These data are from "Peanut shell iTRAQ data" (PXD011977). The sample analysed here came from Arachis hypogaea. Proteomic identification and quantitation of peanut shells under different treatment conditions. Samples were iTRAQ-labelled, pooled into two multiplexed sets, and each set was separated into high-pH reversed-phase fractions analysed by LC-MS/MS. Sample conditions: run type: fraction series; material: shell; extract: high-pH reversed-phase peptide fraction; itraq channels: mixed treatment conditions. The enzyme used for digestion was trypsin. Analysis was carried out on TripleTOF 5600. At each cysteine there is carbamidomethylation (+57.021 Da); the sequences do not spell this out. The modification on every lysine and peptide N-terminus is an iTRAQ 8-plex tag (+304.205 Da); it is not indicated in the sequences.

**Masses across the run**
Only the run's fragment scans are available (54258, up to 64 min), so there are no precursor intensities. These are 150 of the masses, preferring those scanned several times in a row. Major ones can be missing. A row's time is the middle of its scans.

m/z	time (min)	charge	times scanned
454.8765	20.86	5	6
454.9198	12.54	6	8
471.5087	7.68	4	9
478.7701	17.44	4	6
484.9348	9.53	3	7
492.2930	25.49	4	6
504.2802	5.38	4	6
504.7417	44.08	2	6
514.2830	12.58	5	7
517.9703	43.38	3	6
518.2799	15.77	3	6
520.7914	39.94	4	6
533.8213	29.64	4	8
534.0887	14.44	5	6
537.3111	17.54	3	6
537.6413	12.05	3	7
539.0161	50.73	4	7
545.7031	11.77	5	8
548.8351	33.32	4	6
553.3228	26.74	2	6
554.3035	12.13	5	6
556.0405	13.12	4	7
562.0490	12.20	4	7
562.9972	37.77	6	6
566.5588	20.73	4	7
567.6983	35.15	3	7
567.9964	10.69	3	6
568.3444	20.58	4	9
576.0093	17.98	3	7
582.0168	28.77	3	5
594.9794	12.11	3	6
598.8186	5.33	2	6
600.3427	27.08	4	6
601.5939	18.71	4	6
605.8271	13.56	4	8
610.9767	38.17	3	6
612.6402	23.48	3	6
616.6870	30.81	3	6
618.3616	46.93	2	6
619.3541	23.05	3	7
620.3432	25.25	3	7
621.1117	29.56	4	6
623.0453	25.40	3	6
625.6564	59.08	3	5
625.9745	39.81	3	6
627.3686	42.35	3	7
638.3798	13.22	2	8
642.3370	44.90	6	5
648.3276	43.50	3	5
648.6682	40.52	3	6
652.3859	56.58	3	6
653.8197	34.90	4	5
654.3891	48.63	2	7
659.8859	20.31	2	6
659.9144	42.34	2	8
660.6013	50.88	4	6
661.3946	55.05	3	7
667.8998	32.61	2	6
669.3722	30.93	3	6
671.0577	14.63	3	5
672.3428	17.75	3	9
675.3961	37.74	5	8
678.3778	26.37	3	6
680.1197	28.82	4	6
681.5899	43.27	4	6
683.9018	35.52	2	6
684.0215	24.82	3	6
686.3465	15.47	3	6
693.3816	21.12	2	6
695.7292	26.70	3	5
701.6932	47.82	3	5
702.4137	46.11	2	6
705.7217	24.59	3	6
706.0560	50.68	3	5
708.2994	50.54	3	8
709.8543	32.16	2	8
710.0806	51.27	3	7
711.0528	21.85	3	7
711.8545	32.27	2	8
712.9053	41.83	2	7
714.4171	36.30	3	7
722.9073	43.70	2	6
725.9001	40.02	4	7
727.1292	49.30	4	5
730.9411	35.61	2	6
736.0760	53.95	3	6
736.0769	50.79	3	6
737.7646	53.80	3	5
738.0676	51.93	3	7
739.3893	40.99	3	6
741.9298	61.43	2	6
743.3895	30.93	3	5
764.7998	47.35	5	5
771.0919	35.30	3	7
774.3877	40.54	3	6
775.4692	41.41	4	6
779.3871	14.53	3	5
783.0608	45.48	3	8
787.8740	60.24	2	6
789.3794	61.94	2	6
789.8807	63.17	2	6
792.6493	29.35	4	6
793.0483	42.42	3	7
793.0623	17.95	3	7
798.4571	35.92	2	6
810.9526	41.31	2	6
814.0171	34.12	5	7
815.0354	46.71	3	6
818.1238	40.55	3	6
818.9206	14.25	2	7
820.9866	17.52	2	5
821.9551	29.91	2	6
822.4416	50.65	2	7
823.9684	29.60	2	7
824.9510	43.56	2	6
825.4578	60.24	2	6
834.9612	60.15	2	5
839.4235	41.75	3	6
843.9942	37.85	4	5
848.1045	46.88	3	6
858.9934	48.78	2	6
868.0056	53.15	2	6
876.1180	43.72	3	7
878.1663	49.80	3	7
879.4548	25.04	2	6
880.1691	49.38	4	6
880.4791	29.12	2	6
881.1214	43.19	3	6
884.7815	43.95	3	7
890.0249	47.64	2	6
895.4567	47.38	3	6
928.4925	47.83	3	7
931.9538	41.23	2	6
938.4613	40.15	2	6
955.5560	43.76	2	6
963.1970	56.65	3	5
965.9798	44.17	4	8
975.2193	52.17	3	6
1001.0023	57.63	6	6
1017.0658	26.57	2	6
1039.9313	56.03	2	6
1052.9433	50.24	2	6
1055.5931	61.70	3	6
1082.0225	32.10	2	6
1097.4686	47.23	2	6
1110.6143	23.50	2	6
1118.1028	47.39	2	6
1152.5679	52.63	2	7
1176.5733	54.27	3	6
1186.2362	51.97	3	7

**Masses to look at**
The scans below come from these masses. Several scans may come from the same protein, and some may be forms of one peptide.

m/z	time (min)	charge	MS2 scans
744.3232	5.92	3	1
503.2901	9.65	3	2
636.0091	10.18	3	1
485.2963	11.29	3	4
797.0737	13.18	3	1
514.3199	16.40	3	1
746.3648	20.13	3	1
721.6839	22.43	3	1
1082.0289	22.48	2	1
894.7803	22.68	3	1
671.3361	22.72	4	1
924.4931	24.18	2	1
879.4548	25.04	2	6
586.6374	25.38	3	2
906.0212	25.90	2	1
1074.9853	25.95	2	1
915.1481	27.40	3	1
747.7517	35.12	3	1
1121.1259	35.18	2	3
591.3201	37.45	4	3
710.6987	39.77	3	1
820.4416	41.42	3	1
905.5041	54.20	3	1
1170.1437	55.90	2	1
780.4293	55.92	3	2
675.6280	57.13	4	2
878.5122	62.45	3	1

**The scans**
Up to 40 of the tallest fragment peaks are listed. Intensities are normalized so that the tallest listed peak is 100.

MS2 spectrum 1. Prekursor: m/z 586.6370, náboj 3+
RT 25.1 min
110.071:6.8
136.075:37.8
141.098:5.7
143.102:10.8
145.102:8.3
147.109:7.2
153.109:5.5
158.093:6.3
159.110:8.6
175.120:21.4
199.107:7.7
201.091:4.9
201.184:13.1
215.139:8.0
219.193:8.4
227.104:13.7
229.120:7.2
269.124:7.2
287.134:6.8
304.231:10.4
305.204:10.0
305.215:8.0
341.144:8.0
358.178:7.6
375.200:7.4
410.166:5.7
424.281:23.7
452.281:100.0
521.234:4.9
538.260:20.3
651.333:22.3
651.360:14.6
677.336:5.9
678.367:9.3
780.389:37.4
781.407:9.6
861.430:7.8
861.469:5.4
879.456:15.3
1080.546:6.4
Hits:
#1 FPENSVELYAER (prob. 0.99)
Assigned peaks: immonium Y 136.08 | y1-NH3 158.09 | y1 175.12 | PE-CO internal 199.11 | PE internal 227.10 | VE internal 229.12 | y2-NH3 287.13 | cleaved tag 305.22 | PEN internal 341.14 | y3-NH3 358.18 | y3 375.20 | a1 424.28 | b1 452.28 | y4-NH3 521.23 | y4 538.26 | y5 651.33 | b3 678.37 | y6 780.39 | b5-H2O 861.43 | b5 879.46 | y9 1080.55

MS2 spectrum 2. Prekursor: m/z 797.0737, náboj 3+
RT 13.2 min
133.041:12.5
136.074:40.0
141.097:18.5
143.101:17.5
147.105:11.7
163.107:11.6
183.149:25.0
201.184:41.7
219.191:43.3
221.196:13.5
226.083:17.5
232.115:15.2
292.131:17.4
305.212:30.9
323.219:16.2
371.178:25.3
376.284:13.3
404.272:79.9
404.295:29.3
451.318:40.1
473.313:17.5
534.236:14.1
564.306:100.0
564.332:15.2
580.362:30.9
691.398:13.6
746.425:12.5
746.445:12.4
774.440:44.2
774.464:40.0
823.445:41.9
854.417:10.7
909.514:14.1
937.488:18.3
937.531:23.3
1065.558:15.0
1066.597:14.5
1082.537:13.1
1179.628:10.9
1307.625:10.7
Hits:
#1 VCPIYQNQCVNEEK (prob. 0.99)
Assigned peaks: immonium C(cam) 133.04 | immonium Y 136.07 | cleaved tag 305.21 | a1 376.28 | y1 451.32 | CPIY internal 534.24 | b2 564.31 | y2 580.36 | y3-H2O 691.40 | a4 746.45 | b4 774.44 | y4 823.45 | b6 1065.56 | y6 1082.54 | b7 1179.63 | y8-NH3 1307.63

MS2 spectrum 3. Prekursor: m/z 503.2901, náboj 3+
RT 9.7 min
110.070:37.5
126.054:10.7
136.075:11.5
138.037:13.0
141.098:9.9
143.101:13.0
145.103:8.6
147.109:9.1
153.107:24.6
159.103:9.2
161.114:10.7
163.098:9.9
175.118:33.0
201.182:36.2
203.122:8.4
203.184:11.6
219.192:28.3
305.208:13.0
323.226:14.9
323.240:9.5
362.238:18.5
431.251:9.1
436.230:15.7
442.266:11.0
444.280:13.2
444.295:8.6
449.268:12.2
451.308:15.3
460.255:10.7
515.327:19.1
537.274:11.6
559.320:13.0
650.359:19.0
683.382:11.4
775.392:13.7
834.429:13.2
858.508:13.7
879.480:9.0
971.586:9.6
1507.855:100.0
Hits:
#1 RAPAGTLTFNR (prob. 0.99)
Assigned peaks: y1 175.12 | y3 436.23 | b2-NH3 515.33 | y4 537.27 | y5 650.36 | b6 858.51 | y8 879.48 | b7 971.59 | parent 1507.86

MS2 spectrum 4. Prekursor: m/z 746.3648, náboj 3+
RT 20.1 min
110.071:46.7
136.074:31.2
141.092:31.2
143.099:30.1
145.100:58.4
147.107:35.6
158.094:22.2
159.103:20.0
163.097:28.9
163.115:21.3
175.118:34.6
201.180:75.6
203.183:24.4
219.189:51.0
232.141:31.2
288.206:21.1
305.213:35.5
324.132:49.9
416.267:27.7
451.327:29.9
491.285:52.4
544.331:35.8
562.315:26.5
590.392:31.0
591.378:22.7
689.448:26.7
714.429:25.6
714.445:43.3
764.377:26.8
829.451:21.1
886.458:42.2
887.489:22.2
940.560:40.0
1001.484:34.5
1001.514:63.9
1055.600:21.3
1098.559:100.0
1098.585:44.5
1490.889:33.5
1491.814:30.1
Hits:
#1 WASN[Deamidated]GSSGSPN[Deamidated]GDGIQAIGR (prob. 0.85)
#2 WASNGSSGSPN[Deamidated]GDGIQAIGR as its M+1 isotope (prob. 0.05)
Assigned peaks (best match): y1-NH3 158.09 | y1 175.12 | y2 232.14 | cleaved tag 305.21 | y4 416.27 | b1 491.29 | y5 544.33 | y7 714.43 | b4 764.38 | y8 829.45 | y9 886.46 | y10 1001.51 | y11 1098.56

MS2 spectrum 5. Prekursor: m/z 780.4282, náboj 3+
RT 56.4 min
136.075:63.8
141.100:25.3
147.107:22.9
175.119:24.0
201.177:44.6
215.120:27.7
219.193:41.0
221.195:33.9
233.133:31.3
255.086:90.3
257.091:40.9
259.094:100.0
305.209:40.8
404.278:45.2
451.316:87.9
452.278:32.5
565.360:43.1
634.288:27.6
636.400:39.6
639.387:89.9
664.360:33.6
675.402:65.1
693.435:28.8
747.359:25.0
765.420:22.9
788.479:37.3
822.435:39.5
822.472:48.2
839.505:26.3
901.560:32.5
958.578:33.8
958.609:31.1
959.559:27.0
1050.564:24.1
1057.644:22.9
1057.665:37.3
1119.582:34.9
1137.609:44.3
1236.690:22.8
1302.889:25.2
Hits:
#1 FIAGELDSVYTSLGMK (prob. 0.99)
Assigned peaks: immonium Y 136.08 | y1 451.32 | b1 452.28 | b2 565.36 | b3 636.40 | y3 639.39 | b4-H2O 675.40 | b4 693.44 | b5 822.47 | y5 839.51 | b7 1050.56 | b8-H2O 1119.58 | b8 1137.61 | b9 1236.69

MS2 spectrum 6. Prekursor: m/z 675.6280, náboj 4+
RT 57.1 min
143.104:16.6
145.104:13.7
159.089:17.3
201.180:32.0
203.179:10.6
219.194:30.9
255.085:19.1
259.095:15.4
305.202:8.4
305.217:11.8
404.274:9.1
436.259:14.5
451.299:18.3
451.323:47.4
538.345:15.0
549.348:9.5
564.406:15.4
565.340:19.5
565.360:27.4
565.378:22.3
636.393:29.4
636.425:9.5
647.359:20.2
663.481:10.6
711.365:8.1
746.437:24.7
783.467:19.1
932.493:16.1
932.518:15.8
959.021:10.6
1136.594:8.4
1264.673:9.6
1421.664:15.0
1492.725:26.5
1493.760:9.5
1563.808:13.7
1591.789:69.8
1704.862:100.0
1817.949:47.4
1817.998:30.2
Hits:
#1 MLN[Deamidated]EDELRDAVLLVFANK (prob. 0.85)
Assigned peaks: b1 436.26 | y1 451.32 | y2 565.36 | y3 636.39 | y4 783.47 | b14²⁺ 959.02 | b9 1421.66 | b10 1492.73 | b11 1591.79 | b12 1704.86 | b13 1817.95

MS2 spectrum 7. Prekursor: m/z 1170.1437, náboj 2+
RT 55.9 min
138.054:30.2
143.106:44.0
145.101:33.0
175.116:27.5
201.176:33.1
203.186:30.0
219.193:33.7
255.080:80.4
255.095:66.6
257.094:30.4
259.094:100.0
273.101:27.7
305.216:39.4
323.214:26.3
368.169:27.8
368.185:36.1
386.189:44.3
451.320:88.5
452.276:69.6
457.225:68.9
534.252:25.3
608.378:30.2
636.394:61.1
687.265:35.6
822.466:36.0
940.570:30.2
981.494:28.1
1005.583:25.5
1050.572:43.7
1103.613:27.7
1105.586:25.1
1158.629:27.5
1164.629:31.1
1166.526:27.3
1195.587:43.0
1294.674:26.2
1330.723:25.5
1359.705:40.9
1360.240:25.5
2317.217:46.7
The same neutral mass as scan 5, in a different charge state. Recurring here: that scan's b1, b3, b5, b7 and y1.
Hits:
#1 FIAGELDSVYTSLGMK (prob. 0.90)
Assigned peaks: y1 451.32 | b1 452.28 | b3 636.39 | b5 822.47 | b7 1050.57 | y7 1103.61

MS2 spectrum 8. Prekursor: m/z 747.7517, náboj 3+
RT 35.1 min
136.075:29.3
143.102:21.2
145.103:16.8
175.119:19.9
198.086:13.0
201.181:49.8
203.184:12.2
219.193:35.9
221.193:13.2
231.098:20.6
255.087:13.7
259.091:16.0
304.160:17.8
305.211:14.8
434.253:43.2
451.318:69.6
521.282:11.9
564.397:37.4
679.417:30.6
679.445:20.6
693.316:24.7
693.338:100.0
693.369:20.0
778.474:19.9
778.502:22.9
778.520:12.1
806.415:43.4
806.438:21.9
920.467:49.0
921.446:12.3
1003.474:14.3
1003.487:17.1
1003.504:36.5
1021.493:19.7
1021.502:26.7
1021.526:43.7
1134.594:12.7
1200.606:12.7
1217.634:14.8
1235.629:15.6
Hits:
#1 ESGDINTITEVVDLK (prob. 0.99)
Assigned peaks: TE internal 231.10 | cleaved tag 305.21 | b1 434.25 | y1 451.32 | b2 521.28 | y2 564.40 | y3 679.42 | b4 693.34 | y4 778.50 | b5 806.42 | b6 920.47 | b7-H2O 1003.50 | b7 1021.50 | b8 1134.59 | b9-H2O 1217.63 | b9 1235.63

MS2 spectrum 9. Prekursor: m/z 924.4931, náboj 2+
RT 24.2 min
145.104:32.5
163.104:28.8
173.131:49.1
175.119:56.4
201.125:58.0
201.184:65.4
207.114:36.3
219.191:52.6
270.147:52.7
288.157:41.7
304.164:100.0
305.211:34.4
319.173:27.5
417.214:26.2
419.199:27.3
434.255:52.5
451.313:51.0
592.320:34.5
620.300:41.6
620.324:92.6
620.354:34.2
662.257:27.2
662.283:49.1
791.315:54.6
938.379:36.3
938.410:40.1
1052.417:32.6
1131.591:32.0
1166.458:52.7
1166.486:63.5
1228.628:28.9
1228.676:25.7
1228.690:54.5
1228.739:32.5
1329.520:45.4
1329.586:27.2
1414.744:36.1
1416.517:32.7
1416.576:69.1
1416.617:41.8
Hits:
#1 EGEPPIEGIQFATR (prob. 0.60)
Assigned peaks: y1 175.12 | b1 434.26 | a3 592.32 | b3 620.32 | y11 1228.68 | y13 1414.74

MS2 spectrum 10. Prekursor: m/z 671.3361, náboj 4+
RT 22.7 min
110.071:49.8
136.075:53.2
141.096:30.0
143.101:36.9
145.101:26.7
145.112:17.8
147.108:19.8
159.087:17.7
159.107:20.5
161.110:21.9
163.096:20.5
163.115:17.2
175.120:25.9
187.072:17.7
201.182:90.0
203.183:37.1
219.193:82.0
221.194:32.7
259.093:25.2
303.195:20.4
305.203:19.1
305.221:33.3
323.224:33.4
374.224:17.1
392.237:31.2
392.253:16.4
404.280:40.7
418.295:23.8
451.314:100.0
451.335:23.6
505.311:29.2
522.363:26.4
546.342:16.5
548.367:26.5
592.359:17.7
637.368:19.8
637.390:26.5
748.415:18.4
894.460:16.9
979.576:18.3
Hits:
#1 SISSSQFFGDQNSAADVDAK (prob. 0.90)
Assigned peaks: b1 392.24 | y1 451.31 | y2 522.36 | b3 592.36 | y3 637.39 | b5-H2O 748.42

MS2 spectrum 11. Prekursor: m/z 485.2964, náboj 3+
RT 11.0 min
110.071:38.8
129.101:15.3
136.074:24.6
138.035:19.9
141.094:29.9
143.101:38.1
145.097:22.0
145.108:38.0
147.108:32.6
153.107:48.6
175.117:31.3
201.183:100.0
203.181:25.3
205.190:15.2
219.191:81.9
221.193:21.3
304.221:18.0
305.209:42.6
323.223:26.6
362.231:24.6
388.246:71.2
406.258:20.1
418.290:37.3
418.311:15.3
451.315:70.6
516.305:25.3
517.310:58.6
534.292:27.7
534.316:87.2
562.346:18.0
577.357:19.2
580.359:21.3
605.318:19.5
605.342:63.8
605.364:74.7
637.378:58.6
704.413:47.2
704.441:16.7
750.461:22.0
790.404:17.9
Hits:
#1 TQAVLGEK (prob. 0.99)
Assigned peaks: cleaved tag 305.21 | b1 406.26 | y1 451.32 | b2-H2O 516.31 | b2 534.32 | y2-H2O 562.35 | a3 577.36 | y2 580.36 | y3 637.38 | b4 704.41 | y4 750.46

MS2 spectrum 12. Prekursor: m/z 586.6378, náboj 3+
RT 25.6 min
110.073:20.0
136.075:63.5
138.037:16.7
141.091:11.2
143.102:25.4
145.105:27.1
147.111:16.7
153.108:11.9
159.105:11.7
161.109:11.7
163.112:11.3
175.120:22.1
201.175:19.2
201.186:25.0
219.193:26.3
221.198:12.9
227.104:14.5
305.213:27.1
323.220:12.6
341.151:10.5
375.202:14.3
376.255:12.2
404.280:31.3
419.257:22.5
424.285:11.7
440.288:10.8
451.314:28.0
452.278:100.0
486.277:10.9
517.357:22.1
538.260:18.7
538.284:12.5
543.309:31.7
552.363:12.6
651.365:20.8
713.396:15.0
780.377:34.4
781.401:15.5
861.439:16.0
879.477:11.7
Same precursor as scan 1. The peaks in common include that scan's b1, y1, y3, y4 and y6.
Hits:
#1 FPENSVELYAER (prob. 0.90)
Assigned peaks: immonium Y 136.08 | y1 175.12 | cleaved tag 305.21 | y3 375.20 | a1 424.29 | b1 452.28 | y4 538.26 | y6 780.38 | b5-H2O 861.44

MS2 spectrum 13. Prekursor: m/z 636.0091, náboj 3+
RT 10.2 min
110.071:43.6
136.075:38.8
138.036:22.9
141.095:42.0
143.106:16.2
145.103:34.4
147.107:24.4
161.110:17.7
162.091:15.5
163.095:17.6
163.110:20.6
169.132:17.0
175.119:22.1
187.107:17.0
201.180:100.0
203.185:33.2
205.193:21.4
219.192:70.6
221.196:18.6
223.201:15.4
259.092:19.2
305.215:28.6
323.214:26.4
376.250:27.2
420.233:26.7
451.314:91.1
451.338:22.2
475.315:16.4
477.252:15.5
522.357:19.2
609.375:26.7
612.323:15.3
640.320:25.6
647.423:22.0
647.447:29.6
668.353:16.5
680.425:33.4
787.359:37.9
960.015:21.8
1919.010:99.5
Hits:
#1 DGYM[Oxidation]ISSGQPVK (prob. 0.99)
Assigned peaks: immonium Y 136.08 | b1 420.23 | y1 451.31 | b2 477.25 | a3 612.32 | b3 640.32 | y3 647.45 | b4 787.36

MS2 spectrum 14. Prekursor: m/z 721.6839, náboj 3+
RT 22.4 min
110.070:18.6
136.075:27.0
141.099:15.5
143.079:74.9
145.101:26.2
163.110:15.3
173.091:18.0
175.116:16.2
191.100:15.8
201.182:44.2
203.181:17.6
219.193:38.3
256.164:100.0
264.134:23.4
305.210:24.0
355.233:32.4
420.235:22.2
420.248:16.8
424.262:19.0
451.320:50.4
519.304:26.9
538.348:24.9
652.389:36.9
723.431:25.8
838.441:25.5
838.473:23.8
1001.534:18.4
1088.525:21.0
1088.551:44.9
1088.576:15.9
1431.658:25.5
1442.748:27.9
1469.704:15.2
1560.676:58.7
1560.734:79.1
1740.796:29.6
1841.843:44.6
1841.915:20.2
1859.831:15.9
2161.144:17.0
Hits:
#1 DVLACVHDGCEPTTLAT (prob. 0.90)
Assigned peaks: immonium H 110.07 | y2-H2O 173.09 | y2 191.10 | cleaved tag 305.21 | b1 420.24 | b2 519.30 | b10 1431.66 | b11 1560.73 | b13-H2O 1740.80 | b14-H2O 1841.84 | b14 1859.83

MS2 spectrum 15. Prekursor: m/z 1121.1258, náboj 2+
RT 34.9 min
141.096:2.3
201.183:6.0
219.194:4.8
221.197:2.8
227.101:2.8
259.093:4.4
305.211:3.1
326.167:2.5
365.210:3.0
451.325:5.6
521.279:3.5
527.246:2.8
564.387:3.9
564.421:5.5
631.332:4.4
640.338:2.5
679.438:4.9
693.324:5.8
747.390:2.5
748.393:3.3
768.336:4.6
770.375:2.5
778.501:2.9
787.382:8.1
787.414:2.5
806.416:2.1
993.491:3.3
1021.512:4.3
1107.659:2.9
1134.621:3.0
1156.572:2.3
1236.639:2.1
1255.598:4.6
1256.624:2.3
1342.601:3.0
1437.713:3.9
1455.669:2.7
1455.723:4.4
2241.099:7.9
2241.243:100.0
The same neutral mass as scan 8, in a different charge state and at about the same time. Shared peaks include scan 8's b2, b4, b5, b7, y1 and y4.
Hits:
#1 ESGDINTITEVVDLK (prob. 0.90)
Assigned peaks: cleaved tag 305.21 | y1 451.33 | b2 521.28 | y3 679.44 | b4 693.32 | y4 778.50 | b5 806.42 | b7 1021.51 | y7 1107.66 | parent 2241.24

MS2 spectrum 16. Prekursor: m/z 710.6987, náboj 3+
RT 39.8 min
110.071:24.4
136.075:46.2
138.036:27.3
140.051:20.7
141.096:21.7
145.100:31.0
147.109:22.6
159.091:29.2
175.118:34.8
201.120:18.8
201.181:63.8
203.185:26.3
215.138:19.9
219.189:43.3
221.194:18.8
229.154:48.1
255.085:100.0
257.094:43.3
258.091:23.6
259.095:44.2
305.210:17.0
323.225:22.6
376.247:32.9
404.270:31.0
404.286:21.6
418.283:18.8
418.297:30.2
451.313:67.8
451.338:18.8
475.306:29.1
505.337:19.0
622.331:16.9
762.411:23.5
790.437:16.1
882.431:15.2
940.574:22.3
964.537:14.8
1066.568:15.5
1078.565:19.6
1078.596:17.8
Hits: no reliable match

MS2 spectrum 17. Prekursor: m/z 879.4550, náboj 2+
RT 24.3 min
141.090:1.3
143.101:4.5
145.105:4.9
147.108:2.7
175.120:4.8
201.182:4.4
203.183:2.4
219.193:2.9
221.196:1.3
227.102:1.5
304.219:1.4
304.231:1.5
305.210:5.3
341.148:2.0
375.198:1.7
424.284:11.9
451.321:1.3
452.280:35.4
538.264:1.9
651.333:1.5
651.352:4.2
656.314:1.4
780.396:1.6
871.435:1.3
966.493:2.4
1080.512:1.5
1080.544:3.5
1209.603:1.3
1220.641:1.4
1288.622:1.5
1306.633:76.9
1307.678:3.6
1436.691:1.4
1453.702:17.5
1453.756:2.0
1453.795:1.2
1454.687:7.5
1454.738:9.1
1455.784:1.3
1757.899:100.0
The same neutral mass as scan 12, in a different charge state. Recurring here: that scan's b1, y1, y3 and y4.
Hits:
#1 FPENSVELYAER (prob. 0.99)
Assigned peaks: y1 175.12 | PE internal 227.10 | PEN internal 341.15 | y3 375.20 | a1 424.28 | b1 452.28 | y4 538.26 | y5 651.35 | y6 780.40 | y8 966.49 | y9 1080.54 | b8 1220.64 | y11-H2O 1288.62 | y11 1306.63 | b10 1454.74 | parent 1757.90

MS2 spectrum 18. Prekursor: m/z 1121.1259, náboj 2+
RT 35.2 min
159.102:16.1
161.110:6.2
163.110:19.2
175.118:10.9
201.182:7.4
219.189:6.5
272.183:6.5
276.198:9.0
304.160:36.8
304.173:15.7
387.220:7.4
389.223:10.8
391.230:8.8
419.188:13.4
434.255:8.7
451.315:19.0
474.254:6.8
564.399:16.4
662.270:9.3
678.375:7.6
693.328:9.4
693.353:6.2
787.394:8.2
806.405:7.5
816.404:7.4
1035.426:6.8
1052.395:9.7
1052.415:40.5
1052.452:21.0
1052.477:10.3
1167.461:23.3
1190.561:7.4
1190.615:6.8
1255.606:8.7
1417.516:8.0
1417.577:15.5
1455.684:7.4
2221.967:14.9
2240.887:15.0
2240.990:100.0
Same precursor as scan 15 and at about the same time. Recurring here: that scan's b4, b5 and y1.
Hits:
#1 ESGDINTITEVVDLK (prob. 0.85)
Assigned peaks: b1 434.26 | y1 451.32 | y2 564.40 | b4 693.33 | b5 806.41

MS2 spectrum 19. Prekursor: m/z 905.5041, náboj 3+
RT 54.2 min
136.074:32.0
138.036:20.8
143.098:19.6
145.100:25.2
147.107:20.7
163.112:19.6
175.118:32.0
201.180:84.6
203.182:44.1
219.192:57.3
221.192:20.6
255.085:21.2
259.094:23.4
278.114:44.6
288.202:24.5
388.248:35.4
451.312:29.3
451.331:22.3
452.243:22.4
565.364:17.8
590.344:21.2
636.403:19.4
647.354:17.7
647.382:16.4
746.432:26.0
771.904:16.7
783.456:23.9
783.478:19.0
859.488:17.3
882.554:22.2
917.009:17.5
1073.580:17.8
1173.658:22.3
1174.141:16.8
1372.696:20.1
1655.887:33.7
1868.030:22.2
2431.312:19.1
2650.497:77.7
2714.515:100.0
Relative to scan 6, the neutral mass is about 15.01 Da heavier. The peaks in common include scan 6's y1, y2, y3 and y4.
Hits:
#1 M[Oxidation]LNEDELRDAVLLVFANK (prob. 0.90)
Assigned peaks: y1 451.31 | b1 452.24 | y2 565.36 | y3 636.40 | y4 783.46 | b9-CH4SO 1372.70 | b14-CH4SO 1868.03

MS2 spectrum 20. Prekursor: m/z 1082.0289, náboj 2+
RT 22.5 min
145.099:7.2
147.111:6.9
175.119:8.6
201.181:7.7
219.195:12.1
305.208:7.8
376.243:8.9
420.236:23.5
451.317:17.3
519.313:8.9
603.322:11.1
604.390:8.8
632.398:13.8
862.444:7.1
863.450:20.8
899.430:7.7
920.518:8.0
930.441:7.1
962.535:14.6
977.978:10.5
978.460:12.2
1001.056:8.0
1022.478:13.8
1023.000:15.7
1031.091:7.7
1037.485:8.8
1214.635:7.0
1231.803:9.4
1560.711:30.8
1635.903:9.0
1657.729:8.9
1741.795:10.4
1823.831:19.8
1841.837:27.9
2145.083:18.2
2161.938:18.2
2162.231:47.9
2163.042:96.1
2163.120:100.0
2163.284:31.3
The same neutral mass as scan 14, at another charge and at about the same time. Shared peaks include that scan's b1, b2 and b11.
Hits:
#1 DVLACVHDGCEPTTLAT (prob. 0.90)
Assigned peaks: b1 420.24 | b2 519.31 | a3 604.39 | b3 632.40 | b5 863.45 | b14²⁺ 930.44 | b6 962.54 | b15-H2O²⁺ 977.98 | b16²⁺ 1022.48 | b8 1214.64 | b11 1560.71 | b12 1657.73 | b14-H2O 1841.84 | parent 2163.04

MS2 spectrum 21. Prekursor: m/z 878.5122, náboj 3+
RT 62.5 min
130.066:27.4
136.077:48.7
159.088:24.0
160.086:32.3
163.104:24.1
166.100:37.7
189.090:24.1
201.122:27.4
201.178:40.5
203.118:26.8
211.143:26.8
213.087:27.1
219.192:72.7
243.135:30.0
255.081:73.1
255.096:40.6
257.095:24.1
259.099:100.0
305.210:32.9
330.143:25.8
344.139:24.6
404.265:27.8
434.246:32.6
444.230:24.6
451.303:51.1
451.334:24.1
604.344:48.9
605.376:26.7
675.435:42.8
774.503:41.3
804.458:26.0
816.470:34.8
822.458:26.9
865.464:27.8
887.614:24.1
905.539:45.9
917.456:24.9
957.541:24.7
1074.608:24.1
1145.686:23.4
Hits:
#1 VLGTVLEQLTQEIPDELK (prob. 0.60)
Assigned peaks: cleaved tag 305.21 | b4 675.44 | b5 774.50 | y12-NH3²⁺ 865.46 | y5 905.54

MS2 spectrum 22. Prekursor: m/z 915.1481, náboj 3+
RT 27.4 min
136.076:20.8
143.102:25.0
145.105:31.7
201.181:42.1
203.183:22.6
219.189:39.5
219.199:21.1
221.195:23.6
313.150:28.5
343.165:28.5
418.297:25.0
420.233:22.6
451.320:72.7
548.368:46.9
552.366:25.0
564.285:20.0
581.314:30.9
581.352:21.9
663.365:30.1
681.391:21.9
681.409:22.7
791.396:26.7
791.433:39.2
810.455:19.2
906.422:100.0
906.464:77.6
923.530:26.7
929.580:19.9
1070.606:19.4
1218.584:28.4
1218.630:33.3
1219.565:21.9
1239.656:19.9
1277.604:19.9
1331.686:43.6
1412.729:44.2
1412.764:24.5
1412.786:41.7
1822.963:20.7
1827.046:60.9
Hits:
#1 DGSVQDPSQIPSASFLEETK (prob. 0.99)
Assigned peaks: PSQ internal 313.15 | VQD internal 343.17 | b1 420.23 | y1 451.32 | y2 552.37 | b3 564.29 | b4 663.37 | y3 681.41 | b5 791.43 | y4 810.46 | b6 906.46 | y5 923.53 | y6 1070.61 | b9 1218.58 | b10 1331.69 | y10 1412.76

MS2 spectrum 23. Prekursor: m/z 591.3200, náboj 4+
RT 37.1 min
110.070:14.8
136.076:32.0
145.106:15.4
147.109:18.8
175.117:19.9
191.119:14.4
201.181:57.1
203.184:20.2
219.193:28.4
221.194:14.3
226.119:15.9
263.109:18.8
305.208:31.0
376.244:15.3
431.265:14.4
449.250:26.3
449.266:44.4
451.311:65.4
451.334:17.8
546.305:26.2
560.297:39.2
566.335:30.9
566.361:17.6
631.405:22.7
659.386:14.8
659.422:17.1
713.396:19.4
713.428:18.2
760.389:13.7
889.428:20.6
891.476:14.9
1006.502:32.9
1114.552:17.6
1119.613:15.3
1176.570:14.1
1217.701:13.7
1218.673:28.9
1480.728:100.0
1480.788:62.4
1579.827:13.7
Hits: unassigned

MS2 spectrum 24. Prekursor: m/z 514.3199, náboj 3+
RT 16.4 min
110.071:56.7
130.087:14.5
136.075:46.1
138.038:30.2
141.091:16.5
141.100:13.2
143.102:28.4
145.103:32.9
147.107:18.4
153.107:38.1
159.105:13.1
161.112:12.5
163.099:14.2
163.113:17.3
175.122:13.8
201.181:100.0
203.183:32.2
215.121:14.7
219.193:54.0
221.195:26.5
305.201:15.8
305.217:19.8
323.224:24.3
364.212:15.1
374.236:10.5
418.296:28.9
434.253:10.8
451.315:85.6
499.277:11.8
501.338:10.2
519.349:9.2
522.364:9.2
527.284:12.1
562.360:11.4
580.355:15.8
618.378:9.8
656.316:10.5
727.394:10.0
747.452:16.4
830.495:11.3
Hits:
#1 LTVETIEK (prob. 0.99)
Assigned peaks: b1 418.30 | y1 451.32 | b2-H2O 501.34 | b2 519.35 | y2 580.36 | b4 747.45 | b5-H2O 830.50

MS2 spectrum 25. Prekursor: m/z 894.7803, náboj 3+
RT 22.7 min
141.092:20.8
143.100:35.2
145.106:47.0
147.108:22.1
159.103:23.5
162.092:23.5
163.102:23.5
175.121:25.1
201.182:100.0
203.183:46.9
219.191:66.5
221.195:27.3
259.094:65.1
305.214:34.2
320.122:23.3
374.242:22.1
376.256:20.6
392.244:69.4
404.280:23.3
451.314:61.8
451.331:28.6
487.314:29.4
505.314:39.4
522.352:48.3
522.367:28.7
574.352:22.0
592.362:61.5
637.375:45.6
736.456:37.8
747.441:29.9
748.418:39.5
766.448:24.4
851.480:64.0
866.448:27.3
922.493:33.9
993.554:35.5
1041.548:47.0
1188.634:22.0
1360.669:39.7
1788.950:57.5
The same neutral mass as scan 10, at another charge and at about the same time. The peaks in common include that scan's b1, b3, y1, y2 and y3.
Hits:
#1 SISSSQFFGDQNSAADVDAK (prob. 0.99)
Assigned peaks: cleaved tag 305.21 | FGD internal 320.12 | b1 392.24 | y1 451.31 | b2-H2O 487.31 | y2 522.35 | b3-H2O 574.35 | b3 592.36 | y3 637.38 | y4 736.46 | b5-H2O 748.42 | y5 851.48 | y7 993.55 | b7 1041.55 | b8 1188.63 | b10 1360.67

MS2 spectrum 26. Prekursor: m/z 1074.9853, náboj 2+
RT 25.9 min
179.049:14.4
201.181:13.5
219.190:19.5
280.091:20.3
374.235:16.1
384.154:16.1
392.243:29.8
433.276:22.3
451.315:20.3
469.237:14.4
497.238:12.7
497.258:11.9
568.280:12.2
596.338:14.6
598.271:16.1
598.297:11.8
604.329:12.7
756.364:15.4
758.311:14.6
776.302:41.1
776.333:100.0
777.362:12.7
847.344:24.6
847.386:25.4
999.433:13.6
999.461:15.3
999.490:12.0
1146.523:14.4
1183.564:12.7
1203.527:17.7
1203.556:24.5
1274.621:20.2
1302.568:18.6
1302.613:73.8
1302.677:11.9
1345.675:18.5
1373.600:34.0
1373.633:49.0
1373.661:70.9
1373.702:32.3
Hits:
#1 QYCQDFGVAPGDNLTC (prob. 0.99)
Assigned peaks: y1 179.05 | y2 280.09 | PGDN internal 384.15 | b1 433.28 | PGDNL internal 497.24 | b2 596.34 | b3 756.36 | y7-H2O 758.31 | y7 776.33 | b5 999.46 | b6 1146.52 | b7 1203.53 | a8 1274.62 | b8 1302.61 | b9 1373.63

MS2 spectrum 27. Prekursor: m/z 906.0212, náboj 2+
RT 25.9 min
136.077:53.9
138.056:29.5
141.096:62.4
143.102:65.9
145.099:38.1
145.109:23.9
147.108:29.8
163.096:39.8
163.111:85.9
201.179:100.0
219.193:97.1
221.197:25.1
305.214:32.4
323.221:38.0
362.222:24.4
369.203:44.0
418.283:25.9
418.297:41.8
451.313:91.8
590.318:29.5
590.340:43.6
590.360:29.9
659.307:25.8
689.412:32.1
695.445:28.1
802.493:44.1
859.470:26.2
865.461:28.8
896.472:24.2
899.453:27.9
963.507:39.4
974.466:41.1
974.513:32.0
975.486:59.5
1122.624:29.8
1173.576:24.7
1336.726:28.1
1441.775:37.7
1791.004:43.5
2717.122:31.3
Hits:
#1 GIDVLLNDESK (prob. 0.98)
Assigned peaks: cleaved tag 305.21 | y1 451.31 | b3 590.34 | b4 689.41 | b5 802.49 | y5 896.47 | y7 1122.62 | y9 1336.73

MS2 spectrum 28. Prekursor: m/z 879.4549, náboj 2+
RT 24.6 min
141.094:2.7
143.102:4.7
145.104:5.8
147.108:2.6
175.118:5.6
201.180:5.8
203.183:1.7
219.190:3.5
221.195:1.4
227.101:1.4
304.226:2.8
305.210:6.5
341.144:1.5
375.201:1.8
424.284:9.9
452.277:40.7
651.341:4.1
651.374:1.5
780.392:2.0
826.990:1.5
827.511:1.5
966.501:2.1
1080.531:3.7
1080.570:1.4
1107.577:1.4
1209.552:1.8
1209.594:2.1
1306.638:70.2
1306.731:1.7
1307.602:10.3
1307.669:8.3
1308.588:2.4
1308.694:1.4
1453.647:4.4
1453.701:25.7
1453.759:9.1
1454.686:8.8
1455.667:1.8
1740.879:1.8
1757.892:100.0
The same precursor as scan 17 and at about the same time. The peaks in common include scan 17's b1, y1, y3, y5, y6, y8, y9 and y11.
Hits:
#1 FPENSVELYAER (prob. 0.99)
Assigned peaks: y1 175.12 | y3 375.20 | a1 424.28 | b1 452.28 | y5 651.34 | y6 780.39 | y8 966.50 | y9 1080.53 | b7 1107.58 | y10 1209.59 | y11 1306.64

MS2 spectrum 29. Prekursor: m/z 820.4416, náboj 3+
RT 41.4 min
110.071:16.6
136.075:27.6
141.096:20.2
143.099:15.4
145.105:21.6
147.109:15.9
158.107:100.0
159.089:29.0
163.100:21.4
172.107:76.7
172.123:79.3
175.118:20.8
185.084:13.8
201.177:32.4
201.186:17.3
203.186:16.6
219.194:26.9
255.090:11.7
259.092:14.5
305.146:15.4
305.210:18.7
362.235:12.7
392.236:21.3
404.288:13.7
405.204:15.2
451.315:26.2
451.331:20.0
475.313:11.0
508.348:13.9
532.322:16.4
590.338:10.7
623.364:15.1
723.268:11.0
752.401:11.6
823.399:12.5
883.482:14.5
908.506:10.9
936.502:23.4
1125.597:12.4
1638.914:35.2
Hits:
#1 SNETSIWIVELTQVHAATR (prob. 0.90)
Assigned peaks: immonium H 110.07 | immonium W 159.09 | y1 175.12 | cleaved tag 305.21 | b5 823.40 | y8 883.48 | b6 936.50 | y10 1125.60

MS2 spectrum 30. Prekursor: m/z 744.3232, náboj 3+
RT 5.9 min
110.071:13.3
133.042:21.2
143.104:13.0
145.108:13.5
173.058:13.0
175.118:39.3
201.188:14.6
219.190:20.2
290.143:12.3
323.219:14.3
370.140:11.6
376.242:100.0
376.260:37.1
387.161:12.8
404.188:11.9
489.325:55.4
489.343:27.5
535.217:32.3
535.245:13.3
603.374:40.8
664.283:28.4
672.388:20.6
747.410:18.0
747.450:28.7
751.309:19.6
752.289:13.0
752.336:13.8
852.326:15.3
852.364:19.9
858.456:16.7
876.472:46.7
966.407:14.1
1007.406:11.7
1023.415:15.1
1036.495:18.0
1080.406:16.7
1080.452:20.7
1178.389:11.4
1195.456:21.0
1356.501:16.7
Hits:
#1 AINSGECN[Deamidated]GGNTSEMNDR (prob. 0.90)
Assigned peaks: immonium C(cam) 133.04 | y1 175.12 | y2 290.14 | y3-NH3 387.16 | y3 404.19 | b2 489.33 | b3 603.37 | y5 664.28 | b4-H2O 672.39 | y6 751.31 | y7 852.36 | b6-H2O 858.46 | b6 876.47 | y8 966.41 | y9 1023.42 | b7 1036.50 | y10 1080.45 | y11 1195.46

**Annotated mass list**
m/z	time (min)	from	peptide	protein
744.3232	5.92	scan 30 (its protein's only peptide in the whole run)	AINSGECN[Deamidated]GGNTSEMNDR	chitinase (A0A445BVD0) (rests on one peptide)
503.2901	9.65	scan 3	RAPAGTLTFNR	Purple acid phosphatase (A0A445C231)
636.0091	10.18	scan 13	DGYM[Oxidation]ISSGQPVK	40S ribosomal protein S3 (A0A0A6ZDX8)
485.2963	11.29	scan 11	TQAVLGEK	40S ribosomal protein S3 (A0A0A6ZDX8)
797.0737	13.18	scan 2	VCPIYQNQCVNEEK	Purple acid phosphatase (A0A445C231)
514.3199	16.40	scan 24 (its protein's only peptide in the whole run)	LTVETIEK	AAA+ ATPase domain-containing protein (A0A445BJM4) (rests on one peptide)
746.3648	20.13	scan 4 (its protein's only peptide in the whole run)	WASN[Deamidated]GSSGSPN[Deamidated]GDGIQAIGR	ADP-ribosylation factor GTPase-activating protein (A0A444WPB5) (rests on one peptide)
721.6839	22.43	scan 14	DVLACVHDGCEPTTLAT	a variant or close relative of Purple acid phosphatase (A0A445C231)
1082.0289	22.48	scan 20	DVLACVHDGCEPTTLAT	a variant or close relative of Purple acid phosphatase (A0A445C231)
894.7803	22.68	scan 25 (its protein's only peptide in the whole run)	SISSSQFFGDQNSAADVDAK	Arf-GAP domain-containing protein (A0A445EVC7) (rests on one peptide)
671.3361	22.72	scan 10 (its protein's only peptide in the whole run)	SISSSQFFGDQNSAADVDAK	Arf-GAP domain-containing protein (A0A445EVC7) (rests on one peptide)
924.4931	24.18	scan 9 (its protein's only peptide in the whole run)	EGEPPIEGIQFATR (uncertain)	galactinol--sucrose galactosyltransferase (A0A445AAQ5), if the peptide is right (rests on one peptide)
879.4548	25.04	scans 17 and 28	FPENSVELYAER	40S ribosomal protein S3 (A0A0A6ZDX8)
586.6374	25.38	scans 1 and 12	FPENSVELYAER	40S ribosomal protein S3 (A0A0A6ZDX8)
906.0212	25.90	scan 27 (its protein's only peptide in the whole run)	GIDVLLNDESK	Heat shock 70 kDa protein (A0A445EWY8) (rests on one peptide)
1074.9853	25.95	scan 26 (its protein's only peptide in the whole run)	QYCQDFGVAPGDNLTC	chitinase (A0A445BVD0) (rests on one peptide)
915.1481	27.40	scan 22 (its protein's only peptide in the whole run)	DGSVQDPSQIPSASFLEETK	Glycosyltransferase (A0A444XVB2) (rests on one peptide)
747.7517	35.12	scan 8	ESGDINTITEVVDLK	Legume lectin domain-containing protein (A0A445BCS5)
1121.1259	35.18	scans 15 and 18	ESGDINTITEVVDLK	Legume lectin domain-containing protein (A0A445BCS5)
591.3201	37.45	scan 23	unlabelled	-
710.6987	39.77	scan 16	unlabelled	-
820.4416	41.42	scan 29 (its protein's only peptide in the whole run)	SNETSIWIVELTQVHAATR	Amine oxidase (A0A444Z768) (rests on one peptide)
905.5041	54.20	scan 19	M[Oxidation]LNEDELRDAVLLVFANK	ADP-ribosylation factor (A0A445BLT5)
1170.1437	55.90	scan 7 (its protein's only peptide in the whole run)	FIAGELDSVYTSLGMK	soluble epoxide hydrolase (A0A445CNE0) (rests on one peptide)
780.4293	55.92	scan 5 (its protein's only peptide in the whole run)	FIAGELDSVYTSLGMK	soluble epoxide hydrolase (A0A445CNE0) (rests on one peptide)
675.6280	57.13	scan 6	MLN[Deamidated]EDELRDAVLLVFANK	ADP-ribosylation factor (A0A445BLT5)
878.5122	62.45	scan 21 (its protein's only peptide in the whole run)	VLGTVLEQLTQEIPDELK (uncertain)	1,3-beta-glucan synthase (A0A445BDN6), if the peptide is right (rests on one peptide)

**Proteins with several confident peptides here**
- Scans 1, 11, 12, 13, 17 and 28: 3 peptides of 40S ribosomal protein S3 (Ahy_A01g001693, A0A0A6ZDX8). These scans cover residues 56-63, 80-91 and 155-166 of its 244 residues.
- Scans 2, 3, 14 and 20: 3 peptides of Purple acid phosphatase (Ahy_A08g041228, A0A445C231) or of its close relatives.
- Scans 26 and 30: 2 peptides of chitinase (Ahy_A08g039016, A0A445BVD0). These scans cover residues 238-255 and 261-276 of its 276 residues.